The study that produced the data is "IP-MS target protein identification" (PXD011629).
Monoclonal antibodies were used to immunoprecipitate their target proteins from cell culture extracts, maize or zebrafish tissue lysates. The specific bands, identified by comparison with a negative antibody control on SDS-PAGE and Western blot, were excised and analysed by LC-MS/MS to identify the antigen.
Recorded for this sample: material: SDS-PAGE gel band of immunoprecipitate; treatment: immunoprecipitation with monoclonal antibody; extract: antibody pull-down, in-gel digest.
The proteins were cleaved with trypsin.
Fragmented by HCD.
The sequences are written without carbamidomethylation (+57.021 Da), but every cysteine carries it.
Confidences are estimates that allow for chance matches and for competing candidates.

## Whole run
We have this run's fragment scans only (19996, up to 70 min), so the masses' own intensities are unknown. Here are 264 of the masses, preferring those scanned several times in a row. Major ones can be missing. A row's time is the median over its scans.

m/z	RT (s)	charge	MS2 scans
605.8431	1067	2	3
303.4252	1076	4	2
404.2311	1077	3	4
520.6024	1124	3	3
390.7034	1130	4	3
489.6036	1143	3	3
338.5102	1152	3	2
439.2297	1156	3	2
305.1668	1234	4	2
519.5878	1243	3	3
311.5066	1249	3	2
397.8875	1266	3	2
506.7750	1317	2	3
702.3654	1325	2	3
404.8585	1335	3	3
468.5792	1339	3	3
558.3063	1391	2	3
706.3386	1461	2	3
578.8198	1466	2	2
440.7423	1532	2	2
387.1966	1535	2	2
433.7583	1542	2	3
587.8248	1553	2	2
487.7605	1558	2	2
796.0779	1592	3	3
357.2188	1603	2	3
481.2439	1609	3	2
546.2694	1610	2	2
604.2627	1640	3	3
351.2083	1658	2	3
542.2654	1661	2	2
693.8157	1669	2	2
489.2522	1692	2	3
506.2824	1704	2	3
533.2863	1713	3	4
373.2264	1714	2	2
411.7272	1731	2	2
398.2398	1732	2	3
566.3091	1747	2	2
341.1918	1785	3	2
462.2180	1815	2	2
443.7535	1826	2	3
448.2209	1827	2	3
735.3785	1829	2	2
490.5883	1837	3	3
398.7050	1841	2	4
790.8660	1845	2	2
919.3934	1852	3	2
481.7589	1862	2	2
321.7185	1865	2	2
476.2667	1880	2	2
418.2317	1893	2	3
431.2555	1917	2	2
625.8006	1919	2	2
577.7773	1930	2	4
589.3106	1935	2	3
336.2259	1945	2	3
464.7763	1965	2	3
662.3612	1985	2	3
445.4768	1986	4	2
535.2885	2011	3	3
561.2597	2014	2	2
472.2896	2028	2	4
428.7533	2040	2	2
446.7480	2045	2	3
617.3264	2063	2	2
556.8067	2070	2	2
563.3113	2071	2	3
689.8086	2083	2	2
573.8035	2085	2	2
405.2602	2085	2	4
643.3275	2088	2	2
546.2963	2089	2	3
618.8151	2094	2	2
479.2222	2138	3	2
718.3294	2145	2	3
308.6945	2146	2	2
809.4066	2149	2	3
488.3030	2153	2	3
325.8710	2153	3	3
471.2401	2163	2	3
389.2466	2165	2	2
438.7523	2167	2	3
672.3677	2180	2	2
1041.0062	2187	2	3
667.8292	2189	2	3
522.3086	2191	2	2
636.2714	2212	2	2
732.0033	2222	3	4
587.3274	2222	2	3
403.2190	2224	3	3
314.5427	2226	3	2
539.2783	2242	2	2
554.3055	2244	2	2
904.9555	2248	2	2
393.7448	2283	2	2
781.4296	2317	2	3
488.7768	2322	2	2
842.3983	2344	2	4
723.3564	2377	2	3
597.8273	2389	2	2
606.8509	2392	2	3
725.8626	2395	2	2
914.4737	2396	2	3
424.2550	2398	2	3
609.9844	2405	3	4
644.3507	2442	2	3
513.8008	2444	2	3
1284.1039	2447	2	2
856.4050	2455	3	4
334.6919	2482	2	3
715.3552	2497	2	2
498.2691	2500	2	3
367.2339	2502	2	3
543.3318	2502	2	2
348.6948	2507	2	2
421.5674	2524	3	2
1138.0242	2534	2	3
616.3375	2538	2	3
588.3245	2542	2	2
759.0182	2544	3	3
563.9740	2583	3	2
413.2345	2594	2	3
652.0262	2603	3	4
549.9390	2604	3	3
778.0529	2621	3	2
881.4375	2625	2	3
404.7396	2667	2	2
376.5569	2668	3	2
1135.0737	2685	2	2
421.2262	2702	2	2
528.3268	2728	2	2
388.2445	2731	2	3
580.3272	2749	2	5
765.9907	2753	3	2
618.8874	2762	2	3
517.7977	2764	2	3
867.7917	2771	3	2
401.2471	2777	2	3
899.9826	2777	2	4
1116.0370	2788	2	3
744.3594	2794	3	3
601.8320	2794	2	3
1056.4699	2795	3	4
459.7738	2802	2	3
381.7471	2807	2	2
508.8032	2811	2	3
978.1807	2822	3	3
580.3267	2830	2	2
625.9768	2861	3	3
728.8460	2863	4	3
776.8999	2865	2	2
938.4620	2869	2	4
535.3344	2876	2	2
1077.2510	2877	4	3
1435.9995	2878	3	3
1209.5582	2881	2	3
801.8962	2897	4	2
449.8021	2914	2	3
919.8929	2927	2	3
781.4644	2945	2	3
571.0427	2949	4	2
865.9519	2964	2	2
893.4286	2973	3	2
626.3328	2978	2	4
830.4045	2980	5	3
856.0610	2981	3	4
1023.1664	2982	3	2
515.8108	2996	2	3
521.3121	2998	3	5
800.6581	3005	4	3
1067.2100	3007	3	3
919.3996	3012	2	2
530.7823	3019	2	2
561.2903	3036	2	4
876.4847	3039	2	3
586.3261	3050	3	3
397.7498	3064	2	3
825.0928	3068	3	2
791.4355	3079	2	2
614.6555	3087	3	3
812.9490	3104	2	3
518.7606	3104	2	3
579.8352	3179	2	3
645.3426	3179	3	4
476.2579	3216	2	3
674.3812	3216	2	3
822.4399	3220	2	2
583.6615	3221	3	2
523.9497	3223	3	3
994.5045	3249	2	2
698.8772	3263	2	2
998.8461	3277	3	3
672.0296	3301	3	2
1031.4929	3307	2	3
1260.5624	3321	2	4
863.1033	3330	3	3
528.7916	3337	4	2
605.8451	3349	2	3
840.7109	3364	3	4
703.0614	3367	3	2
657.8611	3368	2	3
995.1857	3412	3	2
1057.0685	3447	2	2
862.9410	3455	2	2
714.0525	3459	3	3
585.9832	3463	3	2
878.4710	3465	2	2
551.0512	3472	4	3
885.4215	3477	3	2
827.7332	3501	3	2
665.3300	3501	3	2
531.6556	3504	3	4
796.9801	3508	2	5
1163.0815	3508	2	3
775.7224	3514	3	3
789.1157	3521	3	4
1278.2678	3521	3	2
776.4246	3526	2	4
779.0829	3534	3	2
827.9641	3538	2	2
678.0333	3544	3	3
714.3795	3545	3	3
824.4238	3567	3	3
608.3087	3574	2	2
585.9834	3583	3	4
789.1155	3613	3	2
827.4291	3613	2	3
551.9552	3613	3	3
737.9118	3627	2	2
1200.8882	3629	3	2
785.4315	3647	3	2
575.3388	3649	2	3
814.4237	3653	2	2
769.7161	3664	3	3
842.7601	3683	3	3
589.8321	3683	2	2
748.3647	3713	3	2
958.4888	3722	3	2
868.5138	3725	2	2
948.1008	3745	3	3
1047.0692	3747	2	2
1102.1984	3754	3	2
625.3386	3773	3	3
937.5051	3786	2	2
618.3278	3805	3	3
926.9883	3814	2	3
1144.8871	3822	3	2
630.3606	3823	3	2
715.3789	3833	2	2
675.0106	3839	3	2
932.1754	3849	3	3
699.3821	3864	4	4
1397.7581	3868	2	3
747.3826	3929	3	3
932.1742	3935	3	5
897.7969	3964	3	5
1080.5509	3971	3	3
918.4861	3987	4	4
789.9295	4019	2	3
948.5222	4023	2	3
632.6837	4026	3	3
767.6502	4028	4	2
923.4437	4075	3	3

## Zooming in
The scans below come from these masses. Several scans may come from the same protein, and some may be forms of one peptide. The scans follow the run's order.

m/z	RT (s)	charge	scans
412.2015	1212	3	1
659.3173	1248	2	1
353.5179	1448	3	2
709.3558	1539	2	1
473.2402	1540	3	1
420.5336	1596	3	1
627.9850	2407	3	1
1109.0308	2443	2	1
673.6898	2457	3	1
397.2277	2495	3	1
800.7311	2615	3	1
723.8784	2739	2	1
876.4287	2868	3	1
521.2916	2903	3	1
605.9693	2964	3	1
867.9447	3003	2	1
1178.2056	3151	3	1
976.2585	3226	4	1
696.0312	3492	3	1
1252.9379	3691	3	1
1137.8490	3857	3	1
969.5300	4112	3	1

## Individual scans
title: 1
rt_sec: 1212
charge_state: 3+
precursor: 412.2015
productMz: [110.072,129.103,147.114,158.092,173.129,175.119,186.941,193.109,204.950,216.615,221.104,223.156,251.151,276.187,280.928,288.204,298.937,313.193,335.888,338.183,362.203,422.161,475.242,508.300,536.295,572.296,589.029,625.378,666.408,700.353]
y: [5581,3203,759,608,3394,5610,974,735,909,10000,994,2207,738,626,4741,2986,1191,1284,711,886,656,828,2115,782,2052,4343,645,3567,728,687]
Labelled peaks:
110.072 immonium H
158.092 y1-NH3
175.119 y1
221.104 b2-CH4SO
338.183 y2
422.161 b3
475.242 y3
572.296 y4
700.353 y5
Best hit: M[Oxidation]HHIQPHYR
Match confidence: confident, 99%
Source protein: Mediator of RNA polymerase II transcription subunit 23 (MED23, Q9ULK4, Homo sapiens)

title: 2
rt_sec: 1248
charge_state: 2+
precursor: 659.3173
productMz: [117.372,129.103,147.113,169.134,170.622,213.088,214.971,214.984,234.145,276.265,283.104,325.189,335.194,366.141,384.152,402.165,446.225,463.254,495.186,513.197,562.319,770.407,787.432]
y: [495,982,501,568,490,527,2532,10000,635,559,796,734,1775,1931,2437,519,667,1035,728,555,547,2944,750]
Labelled peaks:
129.103 y1-H2O
147.113 y1
234.145 y2
283.104 b3-H2O
325.189 internal QPV
335.194 y3
384.152 b4-H2O
402.165 b4
446.225 y4-NH3
463.254 y4
513.197 b5-H2O
562.319 y5
770.407 y7-NH3
787.432 y7
Best hit: EGNTEQPVQTSK
Match confidence: confident, 99%
Source protein: REST corepressor 3 (RCOR3, Q9P2K3, Homo sapiens)

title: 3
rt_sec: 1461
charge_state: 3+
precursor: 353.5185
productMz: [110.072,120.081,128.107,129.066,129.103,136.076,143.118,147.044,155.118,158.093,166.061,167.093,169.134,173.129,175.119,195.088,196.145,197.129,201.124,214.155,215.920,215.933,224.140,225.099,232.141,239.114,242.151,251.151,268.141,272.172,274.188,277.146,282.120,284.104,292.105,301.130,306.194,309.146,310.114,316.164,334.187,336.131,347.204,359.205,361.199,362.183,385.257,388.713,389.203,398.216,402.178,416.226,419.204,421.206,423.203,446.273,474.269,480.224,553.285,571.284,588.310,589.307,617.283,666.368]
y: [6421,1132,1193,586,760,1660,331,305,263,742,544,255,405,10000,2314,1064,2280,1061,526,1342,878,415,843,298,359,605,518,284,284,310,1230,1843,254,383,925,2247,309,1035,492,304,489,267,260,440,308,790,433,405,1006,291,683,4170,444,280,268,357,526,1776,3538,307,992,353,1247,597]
Labelled peaks:
110.072 immonium H
158.093 y1-NH3
173.129 a2
175.119 y1
201.124 b2
277.146 y5-CH4SO^2
309.146 y5^2
359.205 y3-CH4SO
416.226 y4-CH4SO
421.206 y7-NH3^2
423.203 y3
480.224 y4
553.285 y5-CH4SO
617.283 y5
666.368 y6-CH4SO
Best hit: SIQIHGTM[Oxidation]R
Match confidence: probable, 95%
Source protein: Extended synaptotagmin-2 (ESYT2, A0FGR8, Homo sapiens)

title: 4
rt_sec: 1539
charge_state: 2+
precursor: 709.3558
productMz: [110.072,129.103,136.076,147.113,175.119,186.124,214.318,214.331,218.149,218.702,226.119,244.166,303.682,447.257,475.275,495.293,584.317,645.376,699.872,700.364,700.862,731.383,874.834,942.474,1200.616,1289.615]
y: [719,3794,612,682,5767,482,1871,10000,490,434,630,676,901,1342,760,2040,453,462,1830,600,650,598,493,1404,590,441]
Labelled peaks:
110.072 immonium H
129.103 y1-H2O
147.113 y1
218.149 y2
226.119 b2-H2O
447.257 y4
584.317 y5
731.383 y6
1289.615 y11
Best hit: KDSDQIFHTQAK
Match confidence: confident, 99%
Source protein: Probable ATP-dependent RNA helicase DHX34 (DHX34, Q14147, Homo sapiens)

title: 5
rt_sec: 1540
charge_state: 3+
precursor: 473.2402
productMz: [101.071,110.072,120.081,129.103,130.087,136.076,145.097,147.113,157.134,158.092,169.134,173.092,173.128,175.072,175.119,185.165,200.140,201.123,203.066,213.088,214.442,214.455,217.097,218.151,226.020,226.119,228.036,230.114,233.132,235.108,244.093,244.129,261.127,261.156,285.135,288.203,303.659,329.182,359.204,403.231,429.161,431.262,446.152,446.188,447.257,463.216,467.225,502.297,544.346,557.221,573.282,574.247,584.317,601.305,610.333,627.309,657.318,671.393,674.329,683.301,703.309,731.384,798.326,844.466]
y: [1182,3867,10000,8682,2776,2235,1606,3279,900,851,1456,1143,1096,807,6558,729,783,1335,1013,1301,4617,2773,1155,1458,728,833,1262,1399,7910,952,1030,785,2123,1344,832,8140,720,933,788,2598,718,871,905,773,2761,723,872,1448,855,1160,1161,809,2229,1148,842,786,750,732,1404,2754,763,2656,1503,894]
Same neutral mass as scan 4, at another charge and at about the same time. The peaks in common include scan 4's y1, y2, y4, y5 and y6.
Labelled peaks:
101.071 immonium Q
110.072 immonium H
120.081 immonium F
129.103 y1-H2O
130.087 y1-NH3
147.113 y1
200.140 y2-H2O
201.123 y2-NH3
218.151 y2
226.119 b2-H2O
244.129 b2
329.182 y3-NH3
429.161 b4-NH3
446.152 internal DSDQ
446.188 b4
447.257 y4
557.221 b5-NH3
574.247 b5
584.317 y5
731.384 y6
844.466 y7
Best hit: KDSDQIFHTQAK
Match confidence: confident, 99%
Source protein: Probable ATP-dependent RNA helicase DHX34 (DHX34, Q14147, Homo sapiens)

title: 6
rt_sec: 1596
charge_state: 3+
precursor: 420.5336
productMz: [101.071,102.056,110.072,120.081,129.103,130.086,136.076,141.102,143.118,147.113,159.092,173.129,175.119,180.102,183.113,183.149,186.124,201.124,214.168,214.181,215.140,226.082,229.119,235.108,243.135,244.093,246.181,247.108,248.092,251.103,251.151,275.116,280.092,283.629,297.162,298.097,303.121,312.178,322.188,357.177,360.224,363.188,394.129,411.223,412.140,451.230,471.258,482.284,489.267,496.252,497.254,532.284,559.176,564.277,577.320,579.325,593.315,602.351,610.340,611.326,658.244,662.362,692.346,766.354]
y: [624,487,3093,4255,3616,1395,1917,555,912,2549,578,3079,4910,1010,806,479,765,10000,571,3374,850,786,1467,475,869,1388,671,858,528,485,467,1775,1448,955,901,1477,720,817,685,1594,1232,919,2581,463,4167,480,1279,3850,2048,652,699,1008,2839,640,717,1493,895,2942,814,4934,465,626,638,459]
Labelled peaks:
102.056 immonium E
110.072 immonium H
129.103 y1-H2O
130.086 y1-NH3
147.113 y1
246.181 y2
280.092 b4^2
298.097 b2
357.177 internal LEN
360.224 y3
394.129 b3-H2O
412.140 b3
471.258 y4-H2O
489.267 y4
559.176 b4
602.351 y5
658.244 b5
Best hit: HCNM[Oxidation]VLENVK
Match confidence: confident, 99%
Source protein: Small nuclear ribonucleoprotein Sm D2 (SNRPD2, P62316, Homo sapiens)

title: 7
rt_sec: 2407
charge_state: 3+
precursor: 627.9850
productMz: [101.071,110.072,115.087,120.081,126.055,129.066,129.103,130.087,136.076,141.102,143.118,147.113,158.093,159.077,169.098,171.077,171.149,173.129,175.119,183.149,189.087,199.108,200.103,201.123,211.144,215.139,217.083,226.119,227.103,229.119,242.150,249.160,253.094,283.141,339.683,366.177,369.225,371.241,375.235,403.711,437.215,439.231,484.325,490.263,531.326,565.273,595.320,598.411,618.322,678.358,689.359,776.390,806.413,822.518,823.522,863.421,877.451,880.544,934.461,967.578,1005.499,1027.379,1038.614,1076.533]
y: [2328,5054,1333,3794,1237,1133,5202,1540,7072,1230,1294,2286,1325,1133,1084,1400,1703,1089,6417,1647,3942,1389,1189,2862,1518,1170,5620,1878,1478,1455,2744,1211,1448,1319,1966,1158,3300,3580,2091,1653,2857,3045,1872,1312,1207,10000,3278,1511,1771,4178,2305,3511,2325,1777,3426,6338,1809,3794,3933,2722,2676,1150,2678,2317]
Labelled peaks:
101.071 immonium Q
110.072 immonium H
158.093 y1-NH3
159.077 internal AS
173.129 internal LS-CO
175.119 y1
200.103 internal AQ
201.123 internal LS
229.119 internal DL
242.150 internal QL
253.094 b2
283.141 b5^2
339.683 b6^2
366.177 b3
375.235 y3
403.711 b7^2
437.215 b4
439.231 b8^2
490.263 y4
565.273 b5
618.322 y5
678.358 b6
689.359 y6
776.390 y7
806.413 b7
863.421 y8
877.451 b8
934.461 y9
1005.499 y10
1076.533 y11
Best hit: HDLAQLQAAASSAQDLSR
Match confidence: confident, 99%
Source protein: Probable ATP-dependent RNA helicase DHX34 (DHX34, Q14147, Homo sapiens)

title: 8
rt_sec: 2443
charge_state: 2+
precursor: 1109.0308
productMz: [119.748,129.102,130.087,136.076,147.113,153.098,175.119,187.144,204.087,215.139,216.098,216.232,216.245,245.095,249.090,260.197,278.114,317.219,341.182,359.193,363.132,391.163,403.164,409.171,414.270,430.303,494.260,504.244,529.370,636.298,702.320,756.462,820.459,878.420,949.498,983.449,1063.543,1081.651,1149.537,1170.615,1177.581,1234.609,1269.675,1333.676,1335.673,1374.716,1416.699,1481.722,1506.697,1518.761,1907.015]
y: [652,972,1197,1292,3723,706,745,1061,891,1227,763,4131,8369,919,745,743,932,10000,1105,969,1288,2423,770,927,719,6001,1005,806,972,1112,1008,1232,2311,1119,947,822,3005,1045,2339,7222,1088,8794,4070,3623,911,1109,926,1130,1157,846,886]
Labelled peaks:
129.102 y1-H2O
130.087 y1-NH3
136.076 immonium Y
147.113 y1
187.144 a2
215.139 b2
216.098 internal NT
249.090 internal TM[Oxidation]
260.197 y2
278.114 internal YN
317.219 y3
341.182 b4-H2O
359.193 b4
363.132 internal NTM[Oxidation]
391.163 internal GSM[Oxidation]V
409.171 internal TGSY
430.303 y4
504.244 b5-H2O
529.370 y5
636.298 b6
756.462 y8-CH4SO
820.459 y8
949.498 y9
983.449 b9
1063.543 y10
1170.615 y12-CH4SO
1177.581 y11
1234.609 y12
1269.675 y13-CH4SO
1333.676 y13
Best hit: LTGSYNTM[Oxidation]VGNNEGSM[Oxidation]VLGLK
Match confidence: probable, 90%
Competing matches: LTGSYNTM[Oxidation]VGNNEGSM[Oxidation]VLGIK - unlikely, 10%
The sequence fits with Ile and with Leu.
Source protein: Sorting and assembly machinery component 50 homolog (SAMM50, Q9Y512, Homo sapiens) (or a close relative)

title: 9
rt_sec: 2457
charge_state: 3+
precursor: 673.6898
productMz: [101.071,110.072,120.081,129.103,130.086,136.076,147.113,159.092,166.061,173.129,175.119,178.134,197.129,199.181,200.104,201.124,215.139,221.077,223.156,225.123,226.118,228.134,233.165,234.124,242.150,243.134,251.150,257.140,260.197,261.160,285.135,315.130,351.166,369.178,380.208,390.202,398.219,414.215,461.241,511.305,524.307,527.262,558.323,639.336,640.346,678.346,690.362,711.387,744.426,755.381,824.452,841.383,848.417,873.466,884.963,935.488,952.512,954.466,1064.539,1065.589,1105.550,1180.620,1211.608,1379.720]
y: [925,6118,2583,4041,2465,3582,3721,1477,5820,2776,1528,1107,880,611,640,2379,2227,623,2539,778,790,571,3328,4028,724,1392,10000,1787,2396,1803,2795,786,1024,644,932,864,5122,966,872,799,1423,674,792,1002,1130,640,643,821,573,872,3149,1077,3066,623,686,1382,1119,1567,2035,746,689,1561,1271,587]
Labelled peaks:
101.071 immonium Q
110.072 immonium H
120.081 immonium F
129.103 y1-H2O
130.086 y1-NH3
136.076 immonium Y
147.113 y1
200.104 internal AQ
215.139 internal IE-CO
223.156 a2
225.123 internal IE-H2O
233.165 internal FI-CO
242.150 internal LQ
243.134 internal IE
251.150 b2
257.140 internal HF-CO
260.197 y2
261.160 internal FI
285.135 internal HF
315.130 internal AQD
380.208 b3-H2O
390.202 internal FIE
398.219 b3
461.241 internal FIEA
511.305 b4
524.307 y4
527.262 internal HFIE
639.336 y5
640.346 b5
690.362 y12^2
711.387 b6
824.452 y7
884.963 y15^2
935.488 y8-NH3
952.512 y8
954.466 b8
1065.589 y9
1180.620 y10
1379.720 y12
Best hit: IHFIEAQDLQGKDTYLK
Match confidence: confident, 99%
Source protein: Extended synaptotagmin-2 (ESYT2, A0FGR8, Homo sapiens)

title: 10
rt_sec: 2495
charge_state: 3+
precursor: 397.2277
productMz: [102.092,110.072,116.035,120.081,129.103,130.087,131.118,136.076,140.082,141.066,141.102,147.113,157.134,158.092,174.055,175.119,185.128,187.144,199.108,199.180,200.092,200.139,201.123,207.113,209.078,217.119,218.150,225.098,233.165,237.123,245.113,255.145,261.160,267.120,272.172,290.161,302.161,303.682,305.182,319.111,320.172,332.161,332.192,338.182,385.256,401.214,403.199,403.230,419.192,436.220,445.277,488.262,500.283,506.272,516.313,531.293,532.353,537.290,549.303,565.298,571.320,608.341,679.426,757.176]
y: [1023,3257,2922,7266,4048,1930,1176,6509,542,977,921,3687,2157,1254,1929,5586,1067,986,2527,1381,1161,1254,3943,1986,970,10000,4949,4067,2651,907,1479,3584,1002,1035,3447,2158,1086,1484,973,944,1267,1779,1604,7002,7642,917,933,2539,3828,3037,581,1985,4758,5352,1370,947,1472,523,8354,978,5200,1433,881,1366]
Labelled peaks:
110.072 immonium H
158.092 y1-NH3
175.119 y1
225.098 b2
255.145 y2-NH3
272.172 y2
320.172 b3-H2O
338.182 b3
385.256 y3
488.262 b5-H2O
500.283 y4
506.272 b5
571.320 y5
Best hit: HSIPALADLPR
Match confidence: confident, 99%
Source protein: Probable ATP-dependent RNA helicase DHX34 (DHX34, Q14147, Homo sapiens)

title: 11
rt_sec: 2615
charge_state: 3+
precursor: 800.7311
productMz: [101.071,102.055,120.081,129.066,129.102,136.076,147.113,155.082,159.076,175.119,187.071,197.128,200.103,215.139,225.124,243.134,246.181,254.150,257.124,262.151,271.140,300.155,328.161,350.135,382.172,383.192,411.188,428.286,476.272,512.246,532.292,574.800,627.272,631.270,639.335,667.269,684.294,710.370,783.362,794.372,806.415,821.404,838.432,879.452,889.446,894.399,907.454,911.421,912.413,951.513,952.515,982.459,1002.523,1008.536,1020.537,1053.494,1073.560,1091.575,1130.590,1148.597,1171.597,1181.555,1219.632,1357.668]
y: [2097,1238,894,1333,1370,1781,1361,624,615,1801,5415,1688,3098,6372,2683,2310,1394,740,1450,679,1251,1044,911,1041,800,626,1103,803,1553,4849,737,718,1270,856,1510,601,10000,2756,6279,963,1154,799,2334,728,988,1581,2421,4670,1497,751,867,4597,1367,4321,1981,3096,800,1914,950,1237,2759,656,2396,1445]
Labelled peaks:
101.071 immonium Q
102.055 a1
129.066 internal AG
136.076 immonium Y
175.119 y1
200.103 internal AQ
215.139 a2
225.124 b2-H2O
243.134 b2
257.124 internal GAQ
262.151 y2
271.140 internal AQA
328.161 internal AGAQ
512.246 y4
574.800 b11^2
627.272 y5
667.269 y6-NH3
684.294 y6
783.362 y7
794.372 b7
879.452 a8
889.446 b8-H2O
894.399 y8-NH3
907.454 b8
911.421 y8
982.459 y9
1002.523 b9-H2O
1020.537 b9
1053.494 y10
1073.560 b10-H2O
1091.575 b10
1130.590 b11-H2O
1148.597 b11
1181.555 y11
1219.632 b12
Best hit: ELLEDHGLLAGAQAAQVGDSYSR
Match confidence: confident, 99%
Source protein: Probable ATP-dependent RNA helicase DHX34 (DHX34, Q14147, Homo sapiens)

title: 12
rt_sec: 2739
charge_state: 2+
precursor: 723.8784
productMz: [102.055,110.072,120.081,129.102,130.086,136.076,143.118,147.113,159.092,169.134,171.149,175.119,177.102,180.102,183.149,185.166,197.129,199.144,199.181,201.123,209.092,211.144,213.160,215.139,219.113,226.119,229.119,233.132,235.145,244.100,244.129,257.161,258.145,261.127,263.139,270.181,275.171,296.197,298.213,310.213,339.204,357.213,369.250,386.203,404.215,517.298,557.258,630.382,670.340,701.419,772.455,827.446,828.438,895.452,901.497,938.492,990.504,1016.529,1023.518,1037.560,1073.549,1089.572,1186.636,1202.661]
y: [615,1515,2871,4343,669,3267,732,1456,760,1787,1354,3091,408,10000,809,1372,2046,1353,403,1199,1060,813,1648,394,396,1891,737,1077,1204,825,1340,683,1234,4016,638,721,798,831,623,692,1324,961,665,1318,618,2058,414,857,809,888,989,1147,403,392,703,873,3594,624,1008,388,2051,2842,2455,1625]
Labelled peaks:
102.055 immonium E
129.102 y1-H2O
130.086 y1-NH3
147.113 y1
197.129 b2-CH4SO
233.132 a2
257.161 y2-H2O
258.145 y2-NH3
261.127 b2
275.171 y2
298.213 internal ALL
310.213 b3-CH4SO
369.250 internal AALL
386.203 y3-H2O
404.215 y3
517.298 y4
630.382 y5
701.419 y6
772.455 y7
901.497 y8
1016.529 y9
1073.549 y10
1186.636 y11
Best hit: IM[Oxidation]LGDEAALLEQK
Match confidence: confident, 99%
Source protein: Nuclear pore complex protein Nup85 (NUP85, Q9BW27, Homo sapiens)

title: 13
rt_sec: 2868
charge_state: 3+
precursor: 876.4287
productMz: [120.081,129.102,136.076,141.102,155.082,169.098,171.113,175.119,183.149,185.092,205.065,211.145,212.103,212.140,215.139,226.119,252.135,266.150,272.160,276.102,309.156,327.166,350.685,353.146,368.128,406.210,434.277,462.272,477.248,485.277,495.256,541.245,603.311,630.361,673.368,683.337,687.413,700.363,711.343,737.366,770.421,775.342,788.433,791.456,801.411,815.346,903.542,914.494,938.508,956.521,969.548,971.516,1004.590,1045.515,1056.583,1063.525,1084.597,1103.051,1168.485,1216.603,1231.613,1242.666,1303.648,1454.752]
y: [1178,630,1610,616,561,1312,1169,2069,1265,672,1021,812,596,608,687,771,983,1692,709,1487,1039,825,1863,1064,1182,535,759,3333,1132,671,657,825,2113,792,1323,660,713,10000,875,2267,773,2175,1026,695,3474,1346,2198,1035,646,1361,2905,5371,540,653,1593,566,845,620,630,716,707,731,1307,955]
Labelled peaks:
136.076 immonium Y
175.119 y1
205.065 b2
368.128 b3
485.277 y9^2
687.413 y6
969.548 y9
1056.583 y10
1216.603 y11
1303.648 y12
Best hit: GM[Oxidation]YLTQEDVVAVSCSPNAANTILR picked at isotope +2
Match confidence: probable, 90%
Source protein: REST corepressor 3 (RCOR3, Q9P2K3, Homo sapiens)

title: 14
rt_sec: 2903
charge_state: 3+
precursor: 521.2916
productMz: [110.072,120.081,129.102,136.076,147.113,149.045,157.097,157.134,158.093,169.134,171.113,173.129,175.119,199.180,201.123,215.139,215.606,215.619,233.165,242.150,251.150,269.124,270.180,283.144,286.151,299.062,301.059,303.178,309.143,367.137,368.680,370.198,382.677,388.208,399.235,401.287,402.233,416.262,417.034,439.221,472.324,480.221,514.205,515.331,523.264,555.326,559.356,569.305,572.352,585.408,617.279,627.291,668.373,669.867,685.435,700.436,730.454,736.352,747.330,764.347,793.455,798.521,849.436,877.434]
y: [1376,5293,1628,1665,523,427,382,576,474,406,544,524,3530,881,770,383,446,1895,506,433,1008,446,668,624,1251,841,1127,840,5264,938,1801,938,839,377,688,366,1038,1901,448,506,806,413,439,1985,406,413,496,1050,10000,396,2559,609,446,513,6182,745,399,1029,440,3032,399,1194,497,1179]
Labelled peaks:
110.072 immonium H
120.081 immonium F
129.102 internal GV-CO
157.097 internal GV
158.093 y1-NH3
171.113 internal LG
175.119 y1
242.150 internal LQ
251.150 b2
270.180 internal LGV
286.151 y2-NH3
303.178 y2
309.143 b5^2
367.137 internal HND
370.198 b3-H2O
382.677 b6^2
388.208 b3
399.235 y3-NH3
416.262 y3
439.221 b7^2
480.221 internal LHND
514.205 internal HNDF
515.331 y4
555.326 y5-NH3
572.352 y5
617.279 b5
685.435 y6
736.352 a6
764.347 b6
798.521 y7
849.436 a7
877.434 b7
Best hit: HLHNDFLLGVLQR
Match confidence: confident, 99%
Source protein: Probable ATP-dependent RNA helicase DHX34 (DHX34, Q14147, Homo sapiens)

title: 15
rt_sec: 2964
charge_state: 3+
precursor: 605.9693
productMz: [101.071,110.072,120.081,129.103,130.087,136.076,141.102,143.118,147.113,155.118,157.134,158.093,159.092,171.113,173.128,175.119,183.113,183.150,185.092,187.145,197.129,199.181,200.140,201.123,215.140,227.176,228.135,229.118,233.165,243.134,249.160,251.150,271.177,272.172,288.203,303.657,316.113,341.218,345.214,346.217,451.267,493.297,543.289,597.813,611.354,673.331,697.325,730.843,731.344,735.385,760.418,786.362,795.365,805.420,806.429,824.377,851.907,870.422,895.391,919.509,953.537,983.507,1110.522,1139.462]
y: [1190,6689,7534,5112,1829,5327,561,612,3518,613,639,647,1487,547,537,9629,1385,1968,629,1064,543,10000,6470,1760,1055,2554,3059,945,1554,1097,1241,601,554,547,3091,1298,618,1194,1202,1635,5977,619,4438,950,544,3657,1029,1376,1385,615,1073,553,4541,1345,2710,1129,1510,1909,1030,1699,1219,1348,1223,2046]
Labelled peaks:
120.081 immonium F
136.076 immonium Y
158.093 y1-NH3
175.119 y1
199.181 a2
215.140 internal LE-CO
227.176 b2
243.134 internal LE
271.177 y2-NH3
288.203 y2
316.113 internal EDA
451.267 y3
673.331 y10^2
730.843 y11^2
731.344 y11^2 isotope
786.362 y12-H2O^2
795.365 y12^2
824.377 y6
851.907 y13^2
1110.522 y8-NH3
Best hit: LLEDAFFREEDYIR
Match confidence: confident, 99%
Source protein: Probable ATP-dependent RNA helicase DHX34 (DHX34, Q14147, Homo sapiens)

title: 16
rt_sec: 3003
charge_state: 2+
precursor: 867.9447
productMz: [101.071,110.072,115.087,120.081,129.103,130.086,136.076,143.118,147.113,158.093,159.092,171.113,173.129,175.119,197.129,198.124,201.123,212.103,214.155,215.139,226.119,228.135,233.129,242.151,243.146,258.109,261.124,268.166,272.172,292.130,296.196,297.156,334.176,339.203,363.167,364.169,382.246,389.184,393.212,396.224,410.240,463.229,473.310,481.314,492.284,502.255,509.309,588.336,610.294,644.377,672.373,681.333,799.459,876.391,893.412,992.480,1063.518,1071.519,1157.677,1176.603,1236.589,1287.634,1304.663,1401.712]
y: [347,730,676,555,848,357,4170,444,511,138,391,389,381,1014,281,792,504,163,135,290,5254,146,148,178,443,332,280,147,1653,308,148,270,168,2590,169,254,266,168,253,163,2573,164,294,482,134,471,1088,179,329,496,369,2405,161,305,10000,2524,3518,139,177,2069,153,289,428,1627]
Labelled peaks:
101.071 immonium Q
120.081 immonium F
136.076 immonium Y
143.118 a2
158.093 y1-NH3
171.113 b2
175.119 y1
197.129 internal VP
198.124 internal PQ-CO
214.155 internal QL-CO
226.119 internal PQ
233.129 internal YP-CO
242.151 internal QL
261.124 internal YP
268.166 internal AVP
334.176 b3
339.203 internal PQL
389.184 internal YPQ
410.240 internal PQLA
463.229 y4
509.309 internal PQLAV
610.294 y5
644.377 a6
672.373 b6
681.333 y6
876.391 y8-NH3
893.412 y8
992.480 y9
1063.518 y10
1176.603 y11
1287.634 y12-NH3
1304.663 y12
1401.712 y13
Best hit: GLYPQLAVPDAFNSSR
Match confidence: confident, 99%
Source protein: Probable ATP-dependent RNA helicase DHX34 (DHX34, Q14147, Homo sapiens)

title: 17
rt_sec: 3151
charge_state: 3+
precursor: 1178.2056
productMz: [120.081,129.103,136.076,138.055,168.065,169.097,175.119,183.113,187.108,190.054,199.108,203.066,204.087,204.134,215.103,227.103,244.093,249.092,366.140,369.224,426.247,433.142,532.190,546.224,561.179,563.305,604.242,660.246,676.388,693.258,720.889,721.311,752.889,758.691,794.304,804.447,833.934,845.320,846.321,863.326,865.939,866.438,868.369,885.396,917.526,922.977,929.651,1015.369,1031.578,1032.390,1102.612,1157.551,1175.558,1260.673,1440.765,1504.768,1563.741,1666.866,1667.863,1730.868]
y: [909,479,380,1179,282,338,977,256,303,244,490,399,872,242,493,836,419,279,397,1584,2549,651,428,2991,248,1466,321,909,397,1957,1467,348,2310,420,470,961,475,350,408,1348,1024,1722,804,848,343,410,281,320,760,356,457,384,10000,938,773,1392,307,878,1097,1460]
Labelled peaks: no assignments
Best hit: no confident match

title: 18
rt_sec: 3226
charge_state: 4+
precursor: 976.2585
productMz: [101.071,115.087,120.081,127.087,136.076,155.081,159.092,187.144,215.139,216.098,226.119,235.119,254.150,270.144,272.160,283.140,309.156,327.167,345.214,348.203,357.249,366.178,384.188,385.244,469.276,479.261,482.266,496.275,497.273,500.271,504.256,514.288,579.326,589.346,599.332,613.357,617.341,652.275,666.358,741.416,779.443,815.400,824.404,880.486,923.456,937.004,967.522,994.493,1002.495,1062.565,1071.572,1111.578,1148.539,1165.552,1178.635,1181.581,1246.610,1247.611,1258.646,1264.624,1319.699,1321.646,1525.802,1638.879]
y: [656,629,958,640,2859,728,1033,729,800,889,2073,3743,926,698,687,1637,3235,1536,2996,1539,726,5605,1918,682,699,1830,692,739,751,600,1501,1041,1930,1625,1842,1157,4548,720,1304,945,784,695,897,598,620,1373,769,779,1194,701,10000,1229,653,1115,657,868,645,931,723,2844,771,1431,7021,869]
Labelled peaks:
101.071 immonium Q
120.081 immonium F
127.087 internal GP-CO
136.076 immonium Y
155.081 internal GP
187.144 a2
215.139 b2
226.119 internal PQ
235.119 internal PH
254.150 b3-H2O
270.144 internal PAT
272.160 b3
283.140 internal GPQ
309.156 internal PQT-H2O
327.167 internal PQT
345.214 y3
348.203 internal PHL
357.249 a4
384.188 internal GPQT
385.244 b4
482.266 y4
496.275 b5-H2O
504.256 internal PATPH
514.288 b5
579.326 y5
613.357 b6
617.341 internal PATPHL
666.358 y6
741.416 b7
779.443 y7
880.486 y8
937.004 y18^2
967.522 y9
1002.495 b9
1062.565 y21-H2O^2
1071.572 y21^2
1111.578 y11
1148.539 b10-NH3
1165.552 b10
1178.635 y23^2
1246.610 b11-H2O
1247.611 b11-NH3
1258.646 y12
1264.624 b11
1319.699 y26^2
1321.646 b12
1525.802 y15
1638.879 y16
Best hit: LTGLEVQNM[Oxidation]YVGPQTIPATPHLPGLFGSSTLSPHPTK
Match confidence: confident, 99%
Source protein: Probable ATP-dependent RNA helicase DHX34 (DHX34, Q14147, Homo sapiens)

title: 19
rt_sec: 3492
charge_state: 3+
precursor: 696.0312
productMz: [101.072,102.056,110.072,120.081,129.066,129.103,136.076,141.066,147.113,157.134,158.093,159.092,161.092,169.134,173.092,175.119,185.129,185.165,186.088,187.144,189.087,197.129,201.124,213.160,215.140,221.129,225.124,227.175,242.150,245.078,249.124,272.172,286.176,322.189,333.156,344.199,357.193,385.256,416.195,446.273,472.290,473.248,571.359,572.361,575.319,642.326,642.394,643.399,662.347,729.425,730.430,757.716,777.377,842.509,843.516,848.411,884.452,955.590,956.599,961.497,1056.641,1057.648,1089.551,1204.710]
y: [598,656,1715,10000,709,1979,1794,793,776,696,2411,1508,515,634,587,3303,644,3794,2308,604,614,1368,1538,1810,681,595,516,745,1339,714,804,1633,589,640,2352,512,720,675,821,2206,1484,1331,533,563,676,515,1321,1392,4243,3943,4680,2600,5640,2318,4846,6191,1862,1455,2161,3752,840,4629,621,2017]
Labelled peaks:
101.072 immonium Q
102.056 immonium E
158.093 y1-NH3
159.092 immonium W
175.119 y1
185.165 a2
213.160 b2
357.193 internal GWL
416.195 y8-NH3^2
446.273 y4
575.319 y5
642.326 b6
662.347 y6
777.377 y7
848.411 y8
884.452 b8
961.497 y9
1089.551 y10
Best hit: LVADGWLELQLADSESAIR
Match confidence: confident, 99%
Source protein: Probable ATP-dependent RNA helicase DHX34 (DHX34, Q14147, Homo sapiens)

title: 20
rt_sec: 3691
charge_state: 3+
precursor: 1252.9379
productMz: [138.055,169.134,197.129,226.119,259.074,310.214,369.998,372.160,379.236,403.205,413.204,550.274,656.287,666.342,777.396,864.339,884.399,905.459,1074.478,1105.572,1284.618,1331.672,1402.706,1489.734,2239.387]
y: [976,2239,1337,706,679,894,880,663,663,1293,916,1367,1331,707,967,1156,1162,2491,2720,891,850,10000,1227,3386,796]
Labelled peaks: no assignments
Best hit: not identified

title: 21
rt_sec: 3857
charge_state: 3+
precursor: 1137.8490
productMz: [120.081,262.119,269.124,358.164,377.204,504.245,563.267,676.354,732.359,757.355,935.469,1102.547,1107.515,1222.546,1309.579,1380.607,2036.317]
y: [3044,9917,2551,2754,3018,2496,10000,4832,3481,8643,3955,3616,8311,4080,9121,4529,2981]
Labelled peaks:
120.081 immonium F
262.119 b2
358.164 internal EEV
377.204 y3
504.245 b4
563.267 y5
676.354 y6
732.359 b6
935.469 y9
1102.547 b9
1107.515 y11
1222.546 y12
1309.579 y13
1380.607 y14
Best hit: FNLEEVLQEWEAEQGTQASN[Deamidated]GDASTLGEETK
Match confidence: probable, 90%
Source protein: REST corepressor 3 (RCOR3, Q9P2K3, Homo sapiens)

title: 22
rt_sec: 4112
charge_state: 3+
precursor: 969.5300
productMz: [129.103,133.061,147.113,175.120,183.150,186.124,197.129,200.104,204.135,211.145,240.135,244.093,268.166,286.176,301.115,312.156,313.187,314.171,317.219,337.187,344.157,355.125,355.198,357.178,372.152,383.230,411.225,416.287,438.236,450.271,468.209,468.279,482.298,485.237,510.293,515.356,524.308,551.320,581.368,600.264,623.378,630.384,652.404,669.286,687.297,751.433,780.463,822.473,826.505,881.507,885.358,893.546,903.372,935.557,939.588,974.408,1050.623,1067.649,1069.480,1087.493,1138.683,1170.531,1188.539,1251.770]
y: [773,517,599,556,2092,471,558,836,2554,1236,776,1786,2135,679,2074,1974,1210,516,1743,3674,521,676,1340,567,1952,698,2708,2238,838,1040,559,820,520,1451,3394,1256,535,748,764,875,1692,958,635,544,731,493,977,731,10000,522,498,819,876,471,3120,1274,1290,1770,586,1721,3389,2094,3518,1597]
Labelled peaks:
129.103 y1-H2O
147.113 y1
183.150 internal PI-CO
186.124 y2-H2O
197.129 internal PV
200.104 internal AQ
204.135 y2
211.145 internal PI
244.093 b2
268.166 internal PIG
286.176 internal ALT
301.115 b3
312.156 internal PVD
313.187 internal LAQ
314.171 internal EAL
317.219 y3
344.157 a4
355.125 b4-NH3
355.198 internal PIGS
357.178 internal GALD
372.152 b4
383.230 internal ALTP
411.225 internal PVDV
416.287 y4
468.209 b5-NH3
468.279 internal PIGSL
485.237 b5
510.293 internal PVDVV
515.356 y5
581.368 internal PIGSLL
600.264 b6
623.378 internal PVDVVI
630.384 y6
669.286 b7-H2O
687.297 b7
826.505 y8
885.358 b9-H2O
903.372 b9
939.588 y9
974.408 b10
1050.623 y10-NH3
1067.649 y10
1069.480 b11-H2O
1087.493 b11
1138.683 y11
1170.531 b12-H2O
1188.539 b12
1251.770 y12
Best hit: DQGALDSSEALTPIGSLLAQLPVDVVIGK
Match confidence: confident, 99%
Source protein: Probable ATP-dependent RNA helicase DHX34 (DHX34, Q14147, Homo sapiens)

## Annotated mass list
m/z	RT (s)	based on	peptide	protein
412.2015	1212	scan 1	M[Oxidation]HHIQPHYR	MED23
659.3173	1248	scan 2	EGNTEQPVQTSK	RCOR3
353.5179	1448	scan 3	SIQIHGTM[Oxidation]R	ESYT2
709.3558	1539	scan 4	KDSDQIFHTQAK	DHX34
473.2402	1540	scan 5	KDSDQIFHTQAK	DHX34
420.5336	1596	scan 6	HCNM[Oxidation]VLENVK	SNRPD2
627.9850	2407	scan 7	HDLAQLQAAASSAQDLSR	DHX34
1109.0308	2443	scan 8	LTGSYNTM[Oxidation]VGNNEGSM[Oxidation]VLGLK	SAMM50 (or a close relative)
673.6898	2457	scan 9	IHFIEAQDLQGKDTYLK	ESYT2
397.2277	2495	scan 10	HSIPALADLPR	DHX34
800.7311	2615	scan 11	ELLEDHGLLAGAQAAQVGDSYSR	DHX34
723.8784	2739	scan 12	IM[Oxidation]LGDEAALLEQK	NUP85
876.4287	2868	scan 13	GM[Oxidation]YLTQEDVVAVSCSPNAANTILR picked at isotope +2	RCOR3
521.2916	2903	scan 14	HLHNDFLLGVLQR	DHX34
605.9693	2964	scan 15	LLEDAFFREEDYIR	DHX34
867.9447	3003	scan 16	GLYPQLAVPDAFNSSR	DHX34
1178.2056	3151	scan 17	not assigned	-
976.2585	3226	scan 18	LTGLEVQNM[Oxidation]YVGPQTIPATPHLPGLFGSSTLSPHPTK	DHX34
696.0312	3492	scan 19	LVADGWLELQLADSESAIR	DHX34
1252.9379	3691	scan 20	not assigned	-
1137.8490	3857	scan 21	FNLEEVLQEWEAEQGTQASN[Deamidated]GDASTLGEETK	RCOR3
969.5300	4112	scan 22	DQGALDSSEALTPIGSLLAQLPVDVVIGK	DHX34

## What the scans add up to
- Scans 2, 13 and 21: 3 peptides of REST corepressor 3 (RCOR3, Q9P2K3, Homo sapiens). These scans cover residues 182-193, 220-243 and 335-365 of its 495 residues.
- Scans 3 and 9: 2 peptides of Extended synaptotagmin-2 (ESYT2, A0FGR8, Homo sapiens). These scans cover residues 293-301 and 389-405 of its 921 residues.
- Scans 4, 5, 7, 10, 11, 14, 15, 16, 18, 19 and 22: 10 peptides of Probable ATP-dependent RNA helicase DHX34 (DHX34, Q14147, Homo sapiens). These scans cover residues 38-51, 88-98, 285-297, 563-591, 689-711, 777-794, 807-834, 920-938 and 1002-1038 of its 1143 residues.